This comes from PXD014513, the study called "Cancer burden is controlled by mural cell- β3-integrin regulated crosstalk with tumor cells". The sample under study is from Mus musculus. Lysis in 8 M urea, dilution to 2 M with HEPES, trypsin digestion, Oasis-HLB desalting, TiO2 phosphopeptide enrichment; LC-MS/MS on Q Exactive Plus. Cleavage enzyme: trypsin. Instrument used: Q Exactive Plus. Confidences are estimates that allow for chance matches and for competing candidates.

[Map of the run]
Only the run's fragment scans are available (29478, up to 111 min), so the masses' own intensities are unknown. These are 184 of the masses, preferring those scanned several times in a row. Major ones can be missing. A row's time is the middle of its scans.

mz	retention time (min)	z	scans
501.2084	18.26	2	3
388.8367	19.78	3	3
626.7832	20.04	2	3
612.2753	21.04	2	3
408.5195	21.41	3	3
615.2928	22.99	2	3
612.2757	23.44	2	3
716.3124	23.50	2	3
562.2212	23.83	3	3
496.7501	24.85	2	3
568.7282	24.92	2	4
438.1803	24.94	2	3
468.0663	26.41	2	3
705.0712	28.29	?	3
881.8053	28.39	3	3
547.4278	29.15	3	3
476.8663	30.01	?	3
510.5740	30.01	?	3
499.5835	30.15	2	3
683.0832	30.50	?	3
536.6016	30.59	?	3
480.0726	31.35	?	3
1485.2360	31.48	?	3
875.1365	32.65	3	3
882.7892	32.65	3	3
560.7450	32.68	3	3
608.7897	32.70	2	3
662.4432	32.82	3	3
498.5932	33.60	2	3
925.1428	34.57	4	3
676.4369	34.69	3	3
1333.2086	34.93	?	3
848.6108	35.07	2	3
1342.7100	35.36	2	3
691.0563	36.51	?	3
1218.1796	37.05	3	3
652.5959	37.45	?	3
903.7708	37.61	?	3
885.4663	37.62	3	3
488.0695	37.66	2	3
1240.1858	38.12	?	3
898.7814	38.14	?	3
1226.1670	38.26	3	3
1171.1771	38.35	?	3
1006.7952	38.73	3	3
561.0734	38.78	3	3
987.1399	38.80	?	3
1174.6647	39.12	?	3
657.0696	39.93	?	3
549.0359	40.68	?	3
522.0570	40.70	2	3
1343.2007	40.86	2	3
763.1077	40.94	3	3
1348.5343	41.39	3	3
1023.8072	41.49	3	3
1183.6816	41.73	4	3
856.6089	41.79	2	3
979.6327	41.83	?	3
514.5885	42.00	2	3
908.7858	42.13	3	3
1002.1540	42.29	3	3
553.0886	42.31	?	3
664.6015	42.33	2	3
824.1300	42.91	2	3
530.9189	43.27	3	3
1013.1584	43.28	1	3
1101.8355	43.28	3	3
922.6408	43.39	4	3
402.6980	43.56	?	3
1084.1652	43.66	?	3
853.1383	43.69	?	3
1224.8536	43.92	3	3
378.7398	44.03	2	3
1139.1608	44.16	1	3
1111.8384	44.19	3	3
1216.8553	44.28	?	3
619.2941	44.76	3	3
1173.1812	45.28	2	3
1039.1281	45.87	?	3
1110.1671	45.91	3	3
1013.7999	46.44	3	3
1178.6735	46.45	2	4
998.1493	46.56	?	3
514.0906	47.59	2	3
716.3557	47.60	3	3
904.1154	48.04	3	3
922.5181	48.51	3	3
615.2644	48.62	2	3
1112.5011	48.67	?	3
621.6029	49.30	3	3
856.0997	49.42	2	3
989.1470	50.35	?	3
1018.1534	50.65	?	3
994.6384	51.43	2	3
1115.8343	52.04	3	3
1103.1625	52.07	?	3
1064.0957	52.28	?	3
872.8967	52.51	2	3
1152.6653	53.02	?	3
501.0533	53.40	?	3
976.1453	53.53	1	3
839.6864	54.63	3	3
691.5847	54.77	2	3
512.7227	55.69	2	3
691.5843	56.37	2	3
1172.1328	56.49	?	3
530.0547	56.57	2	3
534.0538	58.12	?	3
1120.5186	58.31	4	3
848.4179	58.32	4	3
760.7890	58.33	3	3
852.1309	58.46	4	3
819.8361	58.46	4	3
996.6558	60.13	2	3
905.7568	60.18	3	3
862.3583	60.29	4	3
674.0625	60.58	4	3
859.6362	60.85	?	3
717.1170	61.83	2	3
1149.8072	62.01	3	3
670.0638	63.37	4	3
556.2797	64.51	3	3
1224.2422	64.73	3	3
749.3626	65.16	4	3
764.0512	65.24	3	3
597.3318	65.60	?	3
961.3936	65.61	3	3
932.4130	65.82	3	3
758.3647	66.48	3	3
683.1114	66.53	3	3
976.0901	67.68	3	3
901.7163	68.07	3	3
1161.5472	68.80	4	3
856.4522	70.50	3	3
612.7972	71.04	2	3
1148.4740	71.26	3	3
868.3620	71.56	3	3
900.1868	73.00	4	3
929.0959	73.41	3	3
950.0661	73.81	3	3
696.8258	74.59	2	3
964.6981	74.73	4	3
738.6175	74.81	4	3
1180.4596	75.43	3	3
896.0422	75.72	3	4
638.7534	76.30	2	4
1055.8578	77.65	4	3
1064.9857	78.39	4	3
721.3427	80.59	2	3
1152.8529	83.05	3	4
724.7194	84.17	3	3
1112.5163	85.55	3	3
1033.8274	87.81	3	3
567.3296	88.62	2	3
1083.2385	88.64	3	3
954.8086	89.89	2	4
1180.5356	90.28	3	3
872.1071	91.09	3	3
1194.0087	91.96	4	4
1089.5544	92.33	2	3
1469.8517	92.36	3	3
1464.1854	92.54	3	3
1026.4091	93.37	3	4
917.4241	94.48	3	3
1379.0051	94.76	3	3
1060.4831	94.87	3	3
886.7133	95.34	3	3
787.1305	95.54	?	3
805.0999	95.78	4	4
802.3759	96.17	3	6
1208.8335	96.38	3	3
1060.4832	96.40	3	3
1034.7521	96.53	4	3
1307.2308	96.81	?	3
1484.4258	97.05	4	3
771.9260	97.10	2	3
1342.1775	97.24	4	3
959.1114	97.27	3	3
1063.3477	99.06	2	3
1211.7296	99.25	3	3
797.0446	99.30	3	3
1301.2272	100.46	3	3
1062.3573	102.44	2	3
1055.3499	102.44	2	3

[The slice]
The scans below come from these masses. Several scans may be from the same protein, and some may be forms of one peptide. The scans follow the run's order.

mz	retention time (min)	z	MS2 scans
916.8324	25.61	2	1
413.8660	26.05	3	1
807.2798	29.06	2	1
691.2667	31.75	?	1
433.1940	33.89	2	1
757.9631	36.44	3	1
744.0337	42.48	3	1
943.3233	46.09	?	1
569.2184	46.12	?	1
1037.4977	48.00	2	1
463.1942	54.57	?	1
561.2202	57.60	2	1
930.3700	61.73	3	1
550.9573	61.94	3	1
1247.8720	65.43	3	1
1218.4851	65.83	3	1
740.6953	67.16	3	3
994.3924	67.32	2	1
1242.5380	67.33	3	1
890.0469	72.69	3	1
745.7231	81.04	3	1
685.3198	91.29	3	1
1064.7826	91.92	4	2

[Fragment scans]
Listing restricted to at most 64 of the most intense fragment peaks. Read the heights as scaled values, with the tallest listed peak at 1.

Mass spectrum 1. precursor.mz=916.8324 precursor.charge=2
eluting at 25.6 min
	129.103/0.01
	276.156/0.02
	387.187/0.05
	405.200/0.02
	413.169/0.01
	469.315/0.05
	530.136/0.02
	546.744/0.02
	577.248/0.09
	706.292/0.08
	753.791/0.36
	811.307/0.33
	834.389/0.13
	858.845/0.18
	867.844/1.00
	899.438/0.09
Hits:
#1 IDS(+79.97)DDDEEKEGDEEK [0.99]
Protein: Protein IWS1 homolog (Iws1, Q8C1D8)
Interpreted peaks: 276.156 = y2, 405.200 = y3, 577.248 = y5, 706.292 = y6, 834.389 = y7, 546.744 = y9 2+, 129.103 = y1-H2O, 387.187 = y3-H2O, 753.791 = y13-H3PO4 2+, 811.307 = y14-H3PO4 2+, 413.169 = b4-H3PO4, 867.844 = prec-H3PO4 2+

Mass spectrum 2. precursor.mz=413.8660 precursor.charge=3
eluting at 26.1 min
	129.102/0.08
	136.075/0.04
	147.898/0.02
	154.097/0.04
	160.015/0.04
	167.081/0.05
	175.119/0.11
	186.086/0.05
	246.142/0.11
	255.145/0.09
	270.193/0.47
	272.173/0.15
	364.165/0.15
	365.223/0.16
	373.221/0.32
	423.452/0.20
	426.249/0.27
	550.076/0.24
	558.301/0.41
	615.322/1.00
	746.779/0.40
Hits:
#1 RLS(+79.97)STGGQTPR [0.55]
#2 RLSS(+79.97)TGGQTPR [0.40]
Protein: Protein IWS1 homolog (Iws1, Q8C1D8)
Interpreted peaks, assuming the first: 175.119 = y1, 272.173 = y2, 373.221 = y3, 558.301 = y5, 615.322 = y6, 270.193 = b2, 255.145 = y2-NH3, 426.249 = b4-H3PO4, 186.086 = GQ internal

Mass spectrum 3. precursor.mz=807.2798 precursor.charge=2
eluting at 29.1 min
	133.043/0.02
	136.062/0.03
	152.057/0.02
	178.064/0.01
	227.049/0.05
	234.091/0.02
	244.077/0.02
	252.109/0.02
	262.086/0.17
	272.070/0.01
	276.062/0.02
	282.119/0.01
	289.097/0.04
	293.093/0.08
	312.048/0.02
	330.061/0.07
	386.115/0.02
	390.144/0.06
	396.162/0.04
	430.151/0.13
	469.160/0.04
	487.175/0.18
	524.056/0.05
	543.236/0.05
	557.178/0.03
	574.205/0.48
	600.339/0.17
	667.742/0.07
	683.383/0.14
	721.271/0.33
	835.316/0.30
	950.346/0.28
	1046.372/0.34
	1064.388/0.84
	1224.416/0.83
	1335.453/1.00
Hits:
#1 TC(+57.02)QC(+57.02)NDNFSGHNC(+57.02) [0.99]
Protein: 5,6-dihydroxyindole-2-carboxylic acid oxidase (Tyrp1, P07147)
Interpreted peaks: 293.093 = y2, 430.151 = y3, 487.175 = y4, 574.205 = y5, 721.271 = y6, 835.316 = y7, 950.346 = y8, 1064.388 = y9, 1224.416 = y10, 262.086 = b2, 390.144 = b3, 276.062 = y2-NH3, 469.160 = y4-H2O, 557.178 = y5-NH3, 1046.372 = y9-H2O, 1335.453 = y11-NH3, 667.742 = y11-H2O 2+, 244.077 = b2-H2O, 234.091 = a2, 252.109 = HN internal, 282.119 = SGH internal, 289.097 = C(+57.02)Q internal, 396.162 = SGHN internal, 133.043 = C(cam) immonium

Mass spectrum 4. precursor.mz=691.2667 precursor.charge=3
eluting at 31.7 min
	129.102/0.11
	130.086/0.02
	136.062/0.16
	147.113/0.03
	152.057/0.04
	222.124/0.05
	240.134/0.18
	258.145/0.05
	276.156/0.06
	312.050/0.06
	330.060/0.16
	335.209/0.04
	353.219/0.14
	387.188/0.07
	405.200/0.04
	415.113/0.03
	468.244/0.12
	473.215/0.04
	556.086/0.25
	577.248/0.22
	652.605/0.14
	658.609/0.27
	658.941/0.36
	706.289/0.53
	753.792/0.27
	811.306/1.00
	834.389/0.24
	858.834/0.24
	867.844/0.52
Relative to scan 1, this peptide measures about 239.13 Da heavier. Shared peaks include scan 1's y2, y3, y5, y6 and y7.
Hits:
#1 (-17.03)-QKIDS(+79.97)DDDEEKEGDEEK [0.99]
Protein: Protein IWS1 homolog (Iws1, Q8C1D8)
Interpreted peaks: 147.113 = y1, 276.156 = y2, 405.200 = y3, 577.248 = y5, 706.289 = y6, 834.389 = y7, 240.134 = b2, 353.219 = b3, 468.244 = b4, 129.102 = y1-H2O, 130.086 = y1-NH3, 258.145 = y2-H2O, 387.188 = y3-H2O, 473.215 = y8-H2O 2+, 753.792 = y13-H3PO4 2+, 811.306 = y14-H3PO4 2+, 867.844 = y15-H3PO4 2+, 222.124 = b2-H2O, 335.209 = b3-H2O, 658.609 = prec-H3PO4 3+, 658.941 = prec-H3PO4 3+ isotope

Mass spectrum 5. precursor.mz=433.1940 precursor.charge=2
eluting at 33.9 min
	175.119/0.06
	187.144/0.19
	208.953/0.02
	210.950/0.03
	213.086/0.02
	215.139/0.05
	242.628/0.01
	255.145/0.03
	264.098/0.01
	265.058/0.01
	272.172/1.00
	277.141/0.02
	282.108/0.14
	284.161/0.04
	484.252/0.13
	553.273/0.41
Hits:
#1 TLS(+79.97)PDPR [0.98]
Protein: Poly(A)-specific ribonuclease PARN (Parn, Q8VDG3)
Interpreted peaks: 175.119 = y1, 272.172 = y2, 484.252 = y4, 242.628 = y4 2+, 215.139 = b2, 255.145 = y2-NH3, 553.273 = y5-H3PO4, 277.141 = y5-H3PO4 2+, 284.161 = b3-H3PO4, 187.144 = a2, 213.086 = PD internal, 265.058 = S(+79.97)P internal

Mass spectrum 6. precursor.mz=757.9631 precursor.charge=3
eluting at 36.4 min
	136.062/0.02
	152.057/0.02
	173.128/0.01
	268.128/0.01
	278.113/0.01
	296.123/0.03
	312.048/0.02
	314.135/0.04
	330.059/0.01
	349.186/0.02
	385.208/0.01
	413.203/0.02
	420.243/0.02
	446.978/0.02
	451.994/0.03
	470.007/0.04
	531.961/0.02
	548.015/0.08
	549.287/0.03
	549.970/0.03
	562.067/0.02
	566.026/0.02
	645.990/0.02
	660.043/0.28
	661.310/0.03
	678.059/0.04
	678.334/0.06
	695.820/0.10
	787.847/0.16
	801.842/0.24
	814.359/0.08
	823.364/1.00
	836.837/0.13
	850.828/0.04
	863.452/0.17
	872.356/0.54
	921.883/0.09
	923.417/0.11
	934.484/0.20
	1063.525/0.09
Hits:
#1 ETTVAS(+79.97)DS(+79.97)EEEAGKEESSVK [0.99]
Protein: Protein IWS1 homolog (Iws1, Q8C1D8)
Interpreted peaks: 420.243 = y4, 549.287 = y5, 678.334 = y6, 863.452 = y8, 934.484 = y9, 1063.525 = y10, 661.310 = y12 2+, 695.820 = y13-H3PO4 2+, 836.837 = y15-H3PO4 2+, 872.356 = y16-H3PO4 2+, 921.883 = y17-H3PO4 2+, 314.135 = b3-H2O, 413.203 = b4-H2O

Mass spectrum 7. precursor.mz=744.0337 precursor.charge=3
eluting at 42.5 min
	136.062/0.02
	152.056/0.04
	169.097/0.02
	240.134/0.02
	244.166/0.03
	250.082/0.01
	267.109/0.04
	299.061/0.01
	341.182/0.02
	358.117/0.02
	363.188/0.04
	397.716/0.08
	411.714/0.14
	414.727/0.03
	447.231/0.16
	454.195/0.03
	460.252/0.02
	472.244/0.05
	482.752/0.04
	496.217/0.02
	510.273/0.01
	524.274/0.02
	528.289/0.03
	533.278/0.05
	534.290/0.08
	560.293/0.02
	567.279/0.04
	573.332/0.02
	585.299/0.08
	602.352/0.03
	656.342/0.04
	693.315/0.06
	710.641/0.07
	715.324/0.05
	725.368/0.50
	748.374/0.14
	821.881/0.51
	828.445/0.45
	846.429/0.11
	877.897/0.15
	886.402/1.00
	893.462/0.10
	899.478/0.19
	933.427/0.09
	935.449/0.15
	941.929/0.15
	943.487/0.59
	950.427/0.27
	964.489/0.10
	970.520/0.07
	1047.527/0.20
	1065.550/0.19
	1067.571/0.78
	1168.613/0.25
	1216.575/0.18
Hits:
#1 RAASAAGAS(+79.97)PAATPAAPESGTIPK [0.99]
Protein: Alkyldihydroxyacetonephosphate synthase, peroxisomal (Agps, Q8C0I1)
Interpreted peaks: 244.166 = y2, 602.352 = y6, 828.445 = y8, 414.727 = y8 2+, 899.478 = y9, 970.520 = y10, 1067.571 = y11, 534.290 = y11 2+, 1168.613 = y12, 528.289 = b6, 585.299 = b7, 656.342 = b8, 496.217 = b11 2+, 510.273 = b6-H2O, 725.368 = b9-H3PO4, 363.188 = b9-H3PO4 2+, 411.714 = b10-H3PO4 2+, 893.462 = b11-H3PO4, 447.231 = b11-H3PO4 2+, 964.489 = b12-H3PO4, 482.752 = b12-H3PO4 2+, 1065.550 = b13-H3PO4, 533.278 = b13-H3PO4 2+, 693.315 = b16-NH3 2+, 877.897 = b20-H2O 2+, 169.097 = PA internal, 240.134 = PAA internal, 341.182 = PAAT internal

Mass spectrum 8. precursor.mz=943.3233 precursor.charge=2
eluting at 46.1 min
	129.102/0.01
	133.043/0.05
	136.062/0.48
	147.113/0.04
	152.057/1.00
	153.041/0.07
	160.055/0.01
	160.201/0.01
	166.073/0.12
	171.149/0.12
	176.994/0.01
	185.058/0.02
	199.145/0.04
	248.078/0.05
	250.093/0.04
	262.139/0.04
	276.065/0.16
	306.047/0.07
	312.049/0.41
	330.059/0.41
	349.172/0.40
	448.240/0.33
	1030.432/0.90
Hits:
#1 VVC(+57.02)DADDS(+79.97)DS(+79.97)DVVSDK [0.90]
Protein: Protein IWS1 homolog (Iws1, Q8C1D8)
Interpreted peaks: 147.113 = y1, 262.139 = y2, 349.172 = y3, 448.240 = y4, 199.145 = b2, 129.102 = y1-H2O, 171.149 = a2, 133.043 = C(cam) immonium

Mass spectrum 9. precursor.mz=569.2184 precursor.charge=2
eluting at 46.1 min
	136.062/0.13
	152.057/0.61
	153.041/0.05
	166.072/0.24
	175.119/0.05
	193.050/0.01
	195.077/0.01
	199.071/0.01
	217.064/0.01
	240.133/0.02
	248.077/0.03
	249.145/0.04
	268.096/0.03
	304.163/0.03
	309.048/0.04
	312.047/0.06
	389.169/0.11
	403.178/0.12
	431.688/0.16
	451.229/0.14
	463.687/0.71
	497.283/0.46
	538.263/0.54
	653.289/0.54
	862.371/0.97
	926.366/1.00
Hits:
#1 LGS(+79.97)M(+15.99)DSFER [0.99]
Protein: TBC1 domain family member 4 (Tbc1d4, Q8BYJ6)
Interpreted peaks: 175.119 = y1, 304.163 = y2, 451.229 = y3, 538.263 = y4, 653.289 = y5, 926.366 = y8-H3PO4, 463.687 = y8-H3PO4 2+, 240.133 = b3-H3PO4

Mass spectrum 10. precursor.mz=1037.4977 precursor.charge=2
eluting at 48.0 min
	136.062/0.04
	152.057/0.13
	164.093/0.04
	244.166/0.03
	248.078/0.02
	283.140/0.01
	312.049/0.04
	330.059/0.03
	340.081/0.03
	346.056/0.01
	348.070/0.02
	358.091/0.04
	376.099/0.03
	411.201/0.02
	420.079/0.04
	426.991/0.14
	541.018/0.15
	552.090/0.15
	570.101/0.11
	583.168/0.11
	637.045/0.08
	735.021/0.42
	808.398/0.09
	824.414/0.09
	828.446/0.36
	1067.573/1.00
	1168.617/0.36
Compared with scan 7, the neutral mass is about 156.10 Da lighter. Recurring here: that scan's y2, y8, y11 and y12.
Hits:
#1 AASAAGAS(+79.97)PAATPAAPESGTIPK [0.55]
#2 other [0.45]
Protein: Alkyldihydroxyacetonephosphate synthase, peroxisomal (Agps, Q8C0I1), if the peptide is right
Interpreted peaks: 244.166 = y2, 828.446 = y8, 1067.573 = y11, 1168.617 = y12, 283.140 = b4-H2O, 411.201 = b6-H2O, 808.398 = b11-H3PO4

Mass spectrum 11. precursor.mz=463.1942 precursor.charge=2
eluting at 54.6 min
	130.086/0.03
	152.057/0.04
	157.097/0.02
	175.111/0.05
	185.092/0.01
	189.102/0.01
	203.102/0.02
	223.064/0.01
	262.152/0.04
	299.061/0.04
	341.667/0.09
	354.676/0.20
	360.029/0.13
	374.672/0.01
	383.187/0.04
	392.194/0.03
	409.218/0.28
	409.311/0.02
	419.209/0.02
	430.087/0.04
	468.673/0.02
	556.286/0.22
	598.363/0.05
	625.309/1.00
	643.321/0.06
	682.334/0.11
Hits:
#1 TTS(+79.97)FFSR [0.45]
#2 T(+79.97)TSFFSR [0.35]
#3 TT(+79.97)SFFSR [0.20]
Protein: FERM domain-containing protein 8 (Frmd8, Q3UFK8)
Interpreted peaks, assuming the first: 262.152 = y2, 409.218 = y3, 556.286 = y4, 203.102 = b2, 392.194 = y3-NH3, 625.309 = y5-H3PO4, 185.092 = b2-H2O

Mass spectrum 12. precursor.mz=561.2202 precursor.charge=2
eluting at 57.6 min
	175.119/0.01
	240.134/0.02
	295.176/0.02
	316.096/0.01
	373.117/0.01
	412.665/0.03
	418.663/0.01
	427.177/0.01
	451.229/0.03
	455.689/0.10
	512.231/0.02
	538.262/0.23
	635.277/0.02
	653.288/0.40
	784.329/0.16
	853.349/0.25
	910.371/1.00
Against scan 9, this peptide measures about 16.00 Da lighter. Recurring here: that scan's y1, y3, y4 and y5.
Hits:
#1 LGS(+79.97)MDSFER [0.99]
Protein: TBC1 domain family member 4 (Tbc1d4, Q8BYJ6)
Interpreted peaks: 175.119 = y1, 451.229 = y3, 538.262 = y4, 653.288 = y5, 784.329 = y6, 635.277 = y5-H2O, 853.349 = y7-H3PO4, 427.177 = y7-H3PO4 2+, 910.371 = y8-H3PO4, 455.689 = y8-H3PO4 2+, 240.134 = b3-H3PO4, 512.231 = prec-H3PO4 2+

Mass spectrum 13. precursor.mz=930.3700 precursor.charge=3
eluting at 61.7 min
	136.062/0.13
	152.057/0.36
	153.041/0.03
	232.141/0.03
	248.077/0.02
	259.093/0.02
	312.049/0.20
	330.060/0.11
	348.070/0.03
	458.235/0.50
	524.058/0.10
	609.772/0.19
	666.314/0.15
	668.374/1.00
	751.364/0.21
Hits:
#1 ESEEVSDSELEQTDS(+79.97)C(+57.02)TDPLPEGR [0.15]
#2 ESEEVSDSELEQTDSC(+57.02)T(+79.97)DPLPEGR [0.15]
#3 ES(+79.97)EEVSDSELEQTDSC(+57.02)TDPLPEGR [0.10]
#4 ESEEVS(+79.97)DSELEQTDSC(+57.02)TDPLPEGR [0.05]
#5 other [0.55]
Protein: Poly(A)-specific ribonuclease PARN (Parn, Q8VDG3), if the peptide is right
Interpreted peaks, assuming the first: 232.141 = y2, 458.235 = y4, 668.374 = y6, 259.093 = EE internal

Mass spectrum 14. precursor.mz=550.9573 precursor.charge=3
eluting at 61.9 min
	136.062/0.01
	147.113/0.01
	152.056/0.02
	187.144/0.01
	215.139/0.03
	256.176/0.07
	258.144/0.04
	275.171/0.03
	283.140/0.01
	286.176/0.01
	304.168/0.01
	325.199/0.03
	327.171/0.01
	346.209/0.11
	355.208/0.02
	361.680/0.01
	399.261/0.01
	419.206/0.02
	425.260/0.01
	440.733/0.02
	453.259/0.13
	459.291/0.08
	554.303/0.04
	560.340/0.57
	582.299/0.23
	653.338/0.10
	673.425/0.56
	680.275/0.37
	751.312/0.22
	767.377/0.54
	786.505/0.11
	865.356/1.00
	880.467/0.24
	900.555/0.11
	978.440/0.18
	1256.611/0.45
Hits:
#1 RVS(+79.97)QEANLLTLAQK [0.99]
Protein: Mitotic deacetylase associated SANT domain protein (Mideas, E9Q2I4)
Interpreted peaks: 147.113 = y1, 275.171 = y2, 346.209 = y3, 459.291 = y4, 560.340 = y5, 673.425 = y6, 786.505 = y7, 900.555 = y8, 256.176 = b2, 680.275 = b5, 751.312 = b6, 865.356 = b7, 978.440 = b8, 258.144 = y2-NH3, 325.199 = b3-H3PO4, 453.259 = b4-H3PO4, 582.299 = b5-H3PO4, 327.171 = b6-H3PO4 2+, 767.377 = b7-H3PO4, 880.467 = b8-H3PO4, 440.733 = b8-H3PO4 2+, 187.144 = LT-CO internal, 215.139 = LT internal, 286.176 = TLA internal, 399.261 = LTLA internal

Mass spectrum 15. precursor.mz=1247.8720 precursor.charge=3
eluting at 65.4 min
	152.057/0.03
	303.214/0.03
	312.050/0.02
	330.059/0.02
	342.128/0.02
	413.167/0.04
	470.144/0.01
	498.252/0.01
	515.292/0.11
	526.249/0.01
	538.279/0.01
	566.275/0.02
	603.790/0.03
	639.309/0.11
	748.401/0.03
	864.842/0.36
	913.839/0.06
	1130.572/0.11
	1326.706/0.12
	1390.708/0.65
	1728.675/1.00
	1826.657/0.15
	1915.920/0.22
Hits:
#1 M(+15.99)LPHAPGVQMQAIPEDAIPEES(+79.97)GDEDEEDPDKR [0.55]
#2 other [0.45]
Protein: Histone deacetylase 1 (Hdac1, O09106), if the peptide is right
Interpreted peaks: 303.214 = y2, 515.292 = y4, 1826.657 = y15, 913.839 = y15 2+, 566.275 = b5, 603.790 = b11 2+, 639.309 = b12 2+, 1728.675 = y15-H3PO4, 864.842 = y15-H3PO4 2+, 538.279 = a5, 342.128 = PED internal, 413.167 = PEDA internal, 526.249 = PEDAI internal

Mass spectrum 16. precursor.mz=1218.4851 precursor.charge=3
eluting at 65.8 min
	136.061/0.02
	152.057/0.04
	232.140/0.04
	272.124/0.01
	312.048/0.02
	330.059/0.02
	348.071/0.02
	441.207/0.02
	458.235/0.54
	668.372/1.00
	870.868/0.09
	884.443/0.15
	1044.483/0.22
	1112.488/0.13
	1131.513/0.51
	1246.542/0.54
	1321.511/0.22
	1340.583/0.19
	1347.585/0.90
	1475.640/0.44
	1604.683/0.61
Hits:
#1 EAALEDRES(+79.97)EEVSDS(+79.97)ELEQTDSC(+57.02)TDPLPEGR [0.50]
#2 EAALEDRES(+79.97)EEVS(+79.97)DSELEQTDSC(+57.02)TDPLPEGR [0.30]
#3 EAALEDRESEEVS(+79.97)DS(+79.97)ELEQTDSC(+57.02)TDPLPEGR [0.10]
Protein: Poly(A)-specific ribonuclease PARN (Parn, Q8VDG3)
Interpreted peaks, assuming the first: 232.140 = y2, 458.235 = y4, 668.372 = y6, 884.443 = y8, 1044.483 = y9, 1131.513 = y10, 1246.542 = y11, 1347.585 = y12, 1475.640 = y13, 1604.683 = y14, 272.124 = b3, 441.207 = y4-NH3, 1112.488 = b10-H3PO4, 1340.583 = b12-H3PO4

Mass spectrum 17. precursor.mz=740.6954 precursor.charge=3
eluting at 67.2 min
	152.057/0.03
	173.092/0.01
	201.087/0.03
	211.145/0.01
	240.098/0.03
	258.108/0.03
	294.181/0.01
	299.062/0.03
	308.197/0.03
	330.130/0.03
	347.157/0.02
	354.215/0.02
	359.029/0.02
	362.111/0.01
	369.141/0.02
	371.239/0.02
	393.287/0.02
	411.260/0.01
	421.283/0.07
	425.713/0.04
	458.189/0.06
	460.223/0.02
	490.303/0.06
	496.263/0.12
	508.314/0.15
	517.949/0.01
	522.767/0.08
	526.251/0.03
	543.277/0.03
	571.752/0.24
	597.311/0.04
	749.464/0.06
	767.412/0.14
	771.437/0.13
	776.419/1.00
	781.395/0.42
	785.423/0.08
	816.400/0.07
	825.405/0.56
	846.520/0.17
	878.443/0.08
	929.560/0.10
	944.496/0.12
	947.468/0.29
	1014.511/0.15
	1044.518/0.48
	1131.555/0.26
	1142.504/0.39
Hits:
#1 AEEQLPPLLSPPS(+79.97)PSTPHSR [0.99]
Protein: Myosin phosphatase Rho-interacting protein (Mprip, P97434)
Interpreted peaks: 496.263 = y4, 597.311 = y5, 781.395 = y7, 1142.504 = y10, 571.752 = y10 2+, 825.405 = y15 2+, 201.087 = b2, 330.130 = b3, 458.189 = b4, 425.713 = y8-H3PO4 2+, 947.468 = y9-H3PO4, 1044.518 = y10-H3PO4, 522.767 = y10-H3PO4 2+, 1131.555 = y11-H3PO4, 776.419 = y15-H3PO4 2+, 816.400 = y15-H2O 2+, 173.092 = a2, 211.145 = LP internal, 240.098 = EQ-H2O internal, 258.108 = EQ internal, 308.197 = LPP internal, 362.111 = PPS(+79.97) internal, 411.260 = PLLS internal, 421.283 = LPPL internal, 508.314 = PPLLS internal

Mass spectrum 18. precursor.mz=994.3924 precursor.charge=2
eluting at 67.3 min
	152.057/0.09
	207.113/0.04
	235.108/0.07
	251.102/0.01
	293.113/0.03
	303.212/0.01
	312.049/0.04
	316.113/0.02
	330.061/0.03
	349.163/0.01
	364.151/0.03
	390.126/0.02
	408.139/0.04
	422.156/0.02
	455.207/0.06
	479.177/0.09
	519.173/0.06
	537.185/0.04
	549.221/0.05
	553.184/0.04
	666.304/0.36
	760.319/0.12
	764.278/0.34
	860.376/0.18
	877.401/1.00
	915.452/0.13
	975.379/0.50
Hits:
#1 YAEDYEELPNPNHS(+79.97)MV [0.90]
Protein: 5,6-dihydroxyindole-2-carboxylic acid oxidase (Tyrp1, P07147)
Interpreted peaks: 553.184 = y4, 764.278 = y6, 975.379 = y8, 235.108 = b2, 364.151 = b3, 479.177 = b4, 455.207 = y4-H3PO4, 666.304 = y6-H3PO4, 877.401 = y8-H3PO4, 207.113 = a2, 293.113 = YE internal, 316.113 = AED internal, 349.163 = PNH internal, 390.126 = EDY-H2O internal, 408.139 = EDY internal, 422.156 = YEE internal, 537.185 = EDYE internal

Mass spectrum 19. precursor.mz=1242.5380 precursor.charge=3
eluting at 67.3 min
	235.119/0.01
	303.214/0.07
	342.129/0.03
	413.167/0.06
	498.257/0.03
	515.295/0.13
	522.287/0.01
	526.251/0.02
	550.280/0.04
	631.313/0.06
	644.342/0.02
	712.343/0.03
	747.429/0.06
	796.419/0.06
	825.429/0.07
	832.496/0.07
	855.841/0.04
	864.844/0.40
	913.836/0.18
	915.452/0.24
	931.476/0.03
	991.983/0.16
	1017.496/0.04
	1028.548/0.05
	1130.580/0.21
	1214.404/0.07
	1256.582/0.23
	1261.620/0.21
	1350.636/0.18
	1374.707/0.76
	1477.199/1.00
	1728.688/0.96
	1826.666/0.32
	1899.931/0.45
Hits:
#1 MLPHAPGVQMQAIPEDAIPEES(+79.97)GDEDEEDPDKR [0.60]
#2 other [0.40]
Protein: Histone deacetylase 1 (Hdac1, O09106), if the peptide is right
Interpreted peaks: 303.214 = y2, 515.295 = y4, 1826.666 = y15, 913.836 = y15 2+, 550.280 = b5, 931.476 = b9, 1261.620 = b12, 631.313 = b12 2+, 1374.707 = b13, 1899.931 = b18, 1728.688 = y15-H3PO4, 864.844 = y15-H3PO4 2+, 522.287 = a5, 235.119 = PH internal, 342.129 = PED internal, 413.167 = PEDA internal, 526.251 = PEDAI internal

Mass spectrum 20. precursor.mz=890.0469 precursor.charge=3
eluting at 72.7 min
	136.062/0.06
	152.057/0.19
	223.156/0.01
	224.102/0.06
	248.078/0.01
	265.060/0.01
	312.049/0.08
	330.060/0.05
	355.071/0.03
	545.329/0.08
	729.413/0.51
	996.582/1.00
Hits:
#1 S(+79.97)PGS(+79.97)GSQSSGWHEVEPGLPSPSTLK [0.15]
#2 S(+79.97)PGSGSQS(+79.97)SGWHEVEPGLPSPSTLK [0.10]
#3 S(+79.97)PGSGS(+79.97)QSSGWHEVEPGLPSPSTLK [0.10]
#4 S(+79.97)PGSGSQSS(+79.97)GWHEVEPGLPSPSTLK [0.10]
#5 other [0.55]
Protein: Nuclear factor 1 A-type (Nfia, Q02780), if the peptide is right
Interpreted peaks, assuming the first: 545.329 = y5, 729.413 = y7, 996.582 = y10, 265.060 = b2, 224.102 = b3-H3PO4

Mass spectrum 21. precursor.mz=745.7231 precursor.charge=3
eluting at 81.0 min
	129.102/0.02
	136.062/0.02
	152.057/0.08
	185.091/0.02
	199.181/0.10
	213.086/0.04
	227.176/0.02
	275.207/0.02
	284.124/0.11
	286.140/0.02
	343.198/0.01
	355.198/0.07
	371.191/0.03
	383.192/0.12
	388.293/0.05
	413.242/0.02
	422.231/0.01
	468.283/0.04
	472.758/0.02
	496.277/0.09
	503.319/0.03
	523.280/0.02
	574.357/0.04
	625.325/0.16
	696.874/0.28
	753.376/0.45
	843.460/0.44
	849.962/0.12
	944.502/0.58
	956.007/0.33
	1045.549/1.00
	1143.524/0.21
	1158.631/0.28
Hits:
#1 LLPDAVLEQLTTAS(+79.97)EADIKK [0.95]
Protein: U3 small nucleolar RNA-associated protein NOL7 (Nol7, Q9D7Z3)
Interpreted peaks: 275.207 = y2, 388.293 = y3, 503.319 = y4, 574.357 = y5, 1143.524 = y10, 227.176 = b2, 129.102 = y1-H2O, 343.198 = y6-H2O 2+, 843.460 = y8-H3PO4, 422.231 = y8-H3PO4 2+, 944.502 = y9-H3PO4, 472.758 = y9-H3PO4 2+, 1045.549 = y10-H3PO4, 523.280 = y10-H3PO4 2+, 1158.631 = y11-H3PO4, 849.962 = y16-H3PO4 2+, 956.007 = y18-H3PO4 2+, 199.181 = a2, 185.091 = PD-CO internal, 213.086 = PD internal, 284.124 = PDA internal, 286.140 = DAV internal, 371.191 = LEQ internal, 383.192 = PDAV internal, 413.242 = AVLE internal, 496.277 = PDAVL internal

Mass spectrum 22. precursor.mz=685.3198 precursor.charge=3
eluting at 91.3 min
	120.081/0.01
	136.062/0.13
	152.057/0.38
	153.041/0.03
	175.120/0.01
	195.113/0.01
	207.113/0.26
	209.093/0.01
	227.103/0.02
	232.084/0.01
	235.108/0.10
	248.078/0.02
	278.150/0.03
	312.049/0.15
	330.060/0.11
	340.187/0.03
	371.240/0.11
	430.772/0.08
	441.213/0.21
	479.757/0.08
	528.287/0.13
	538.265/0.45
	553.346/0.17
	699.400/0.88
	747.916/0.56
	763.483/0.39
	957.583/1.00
Hits:
#1 SFEPPPYT(+79.97)PPPILS(+79.97)PVR [0.75]
#2 SFEPPPY(+79.97)TPPPILS(+79.97)PVR [0.10]
#3 S(+79.97)FEPPPYTPPPILS(+79.97)PVR [0.05]
Protein: Mitotic deacetylase associated SANT domain protein (Mideas, E9Q2I4)
Interpreted peaks, assuming the first: 175.120 = y1, 371.240 = y3, 479.757 = y8 2+, 528.287 = y9 2+, 235.108 = b2, 553.346 = y5-H3PO4, 763.483 = y7-H3PO4, 430.772 = y8-H3PO4 2+, 957.583 = y9-H3PO4, 207.113 = a2, 195.113 = PP internal, 209.093 = EP-H2O internal, 227.103 = EP internal, 120.081 = F immonium

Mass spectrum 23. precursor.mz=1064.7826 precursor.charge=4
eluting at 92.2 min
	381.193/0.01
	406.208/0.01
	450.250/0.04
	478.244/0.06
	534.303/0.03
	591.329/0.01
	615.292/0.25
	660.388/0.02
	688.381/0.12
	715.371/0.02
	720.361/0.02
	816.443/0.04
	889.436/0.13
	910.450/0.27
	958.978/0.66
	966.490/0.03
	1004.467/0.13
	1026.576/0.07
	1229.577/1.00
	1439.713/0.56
Hits: no confident match

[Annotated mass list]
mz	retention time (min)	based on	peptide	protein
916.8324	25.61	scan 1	IDS(+79.97)DDDEEKEGDEEK	Iws1
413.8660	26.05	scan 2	RLS(+79.97)STGGQTPR (site uncertain)	Iws1
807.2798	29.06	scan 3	TC(+57.02)QC(+57.02)NDNFSGHNC(+57.02)	Tyrp1
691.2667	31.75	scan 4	(-17.03)-QKIDS(+79.97)DDDEEKEGDEEK	Iws1
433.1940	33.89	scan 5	TLS(+79.97)PDPR	Parn
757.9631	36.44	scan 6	ETTVAS(+79.97)DS(+79.97)EEEAGKEESSVK	Iws1
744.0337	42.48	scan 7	RAASAAGAS(+79.97)PAATPAAPESGTIPK	Agps
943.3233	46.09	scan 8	VVC(+57.02)DADDS(+79.97)DS(+79.97)DVVSDK	Iws1
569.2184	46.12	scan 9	LGS(+79.97)M(+15.99)DSFER	Tbc1d4
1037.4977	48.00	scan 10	AASAAGAS(+79.97)PAATPAAPESGTIPK (uncertain)	Agps, if the peptide is right
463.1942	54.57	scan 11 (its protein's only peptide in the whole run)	TTS(+79.97)FFSR (site uncertain)	Frmd8 (rests on one peptide)
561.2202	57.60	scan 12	LGS(+79.97)MDSFER	Tbc1d4
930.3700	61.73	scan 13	ESEEVSDSELEQTDS(+79.97)C(+57.02)TDPLPEGR (only a guess)	Parn, if the peptide is right
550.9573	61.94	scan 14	RVS(+79.97)QEANLLTLAQK	Mideas
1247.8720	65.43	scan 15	M(+15.99)LPHAPGVQMQAIPEDAIPEES(+79.97)GDEDEEDPDKR (uncertain)	Hdac1, if the peptide is right
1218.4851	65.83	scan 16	EAALEDRES(+79.97)EEVSDS(+79.97)ELEQTDSC(+57.02)TDPLPEGR (site uncertain)	Parn
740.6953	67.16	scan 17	AEEQLPPLLSPPS(+79.97)PSTPHSR	Mprip
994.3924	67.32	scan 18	YAEDYEELPNPNHS(+79.97)MV	Tyrp1
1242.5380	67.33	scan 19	MLPHAPGVQMQAIPEDAIPEES(+79.97)GDEDEEDPDKR (uncertain)	Hdac1, if the peptide is right
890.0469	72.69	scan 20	S(+79.97)PGS(+79.97)GSQSSGWHEVEPGLPSPSTLK (only a guess)	Nfia, if the peptide is right
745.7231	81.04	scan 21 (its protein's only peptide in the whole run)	LLPDAVLEQLTTAS(+79.97)EADIKK	Nol7 (rests on one peptide)
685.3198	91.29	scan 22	SFEPPPYT(+79.97)PPPILS(+79.97)PVR (site uncertain)	Mideas
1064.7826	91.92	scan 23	unknown	-

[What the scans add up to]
- Scans 1, 2, 4, 6 and 8: 5 peptides of Protein IWS1 homolog (Iws1, Q8C1D8). These scans cover residues 317-333, 359-374, 379-398 and 664-674 of its 766 residues.
- Scans 3 and 18: 2 peptides of 5,6-dihydroxyindole-2-carboxylic acid oxidase (Tyrp1, P07147). These scans cover residues 98-110 and 522-537 of its 537 residues.
- Scans 5 and 16: 2 peptides of Poly(A)-specific ribonuclease PARN (Parn, Q8VDG3). These scans cover residues 554-591 of its 624 residues. Scan 13 may belong here too.
- Scans 14 and 22: 2 peptides of Mitotic deacetylase associated SANT domain protein (Mideas, E9Q2I4). These scans cover residues 454-467 and 640-656 of its 1089 residues.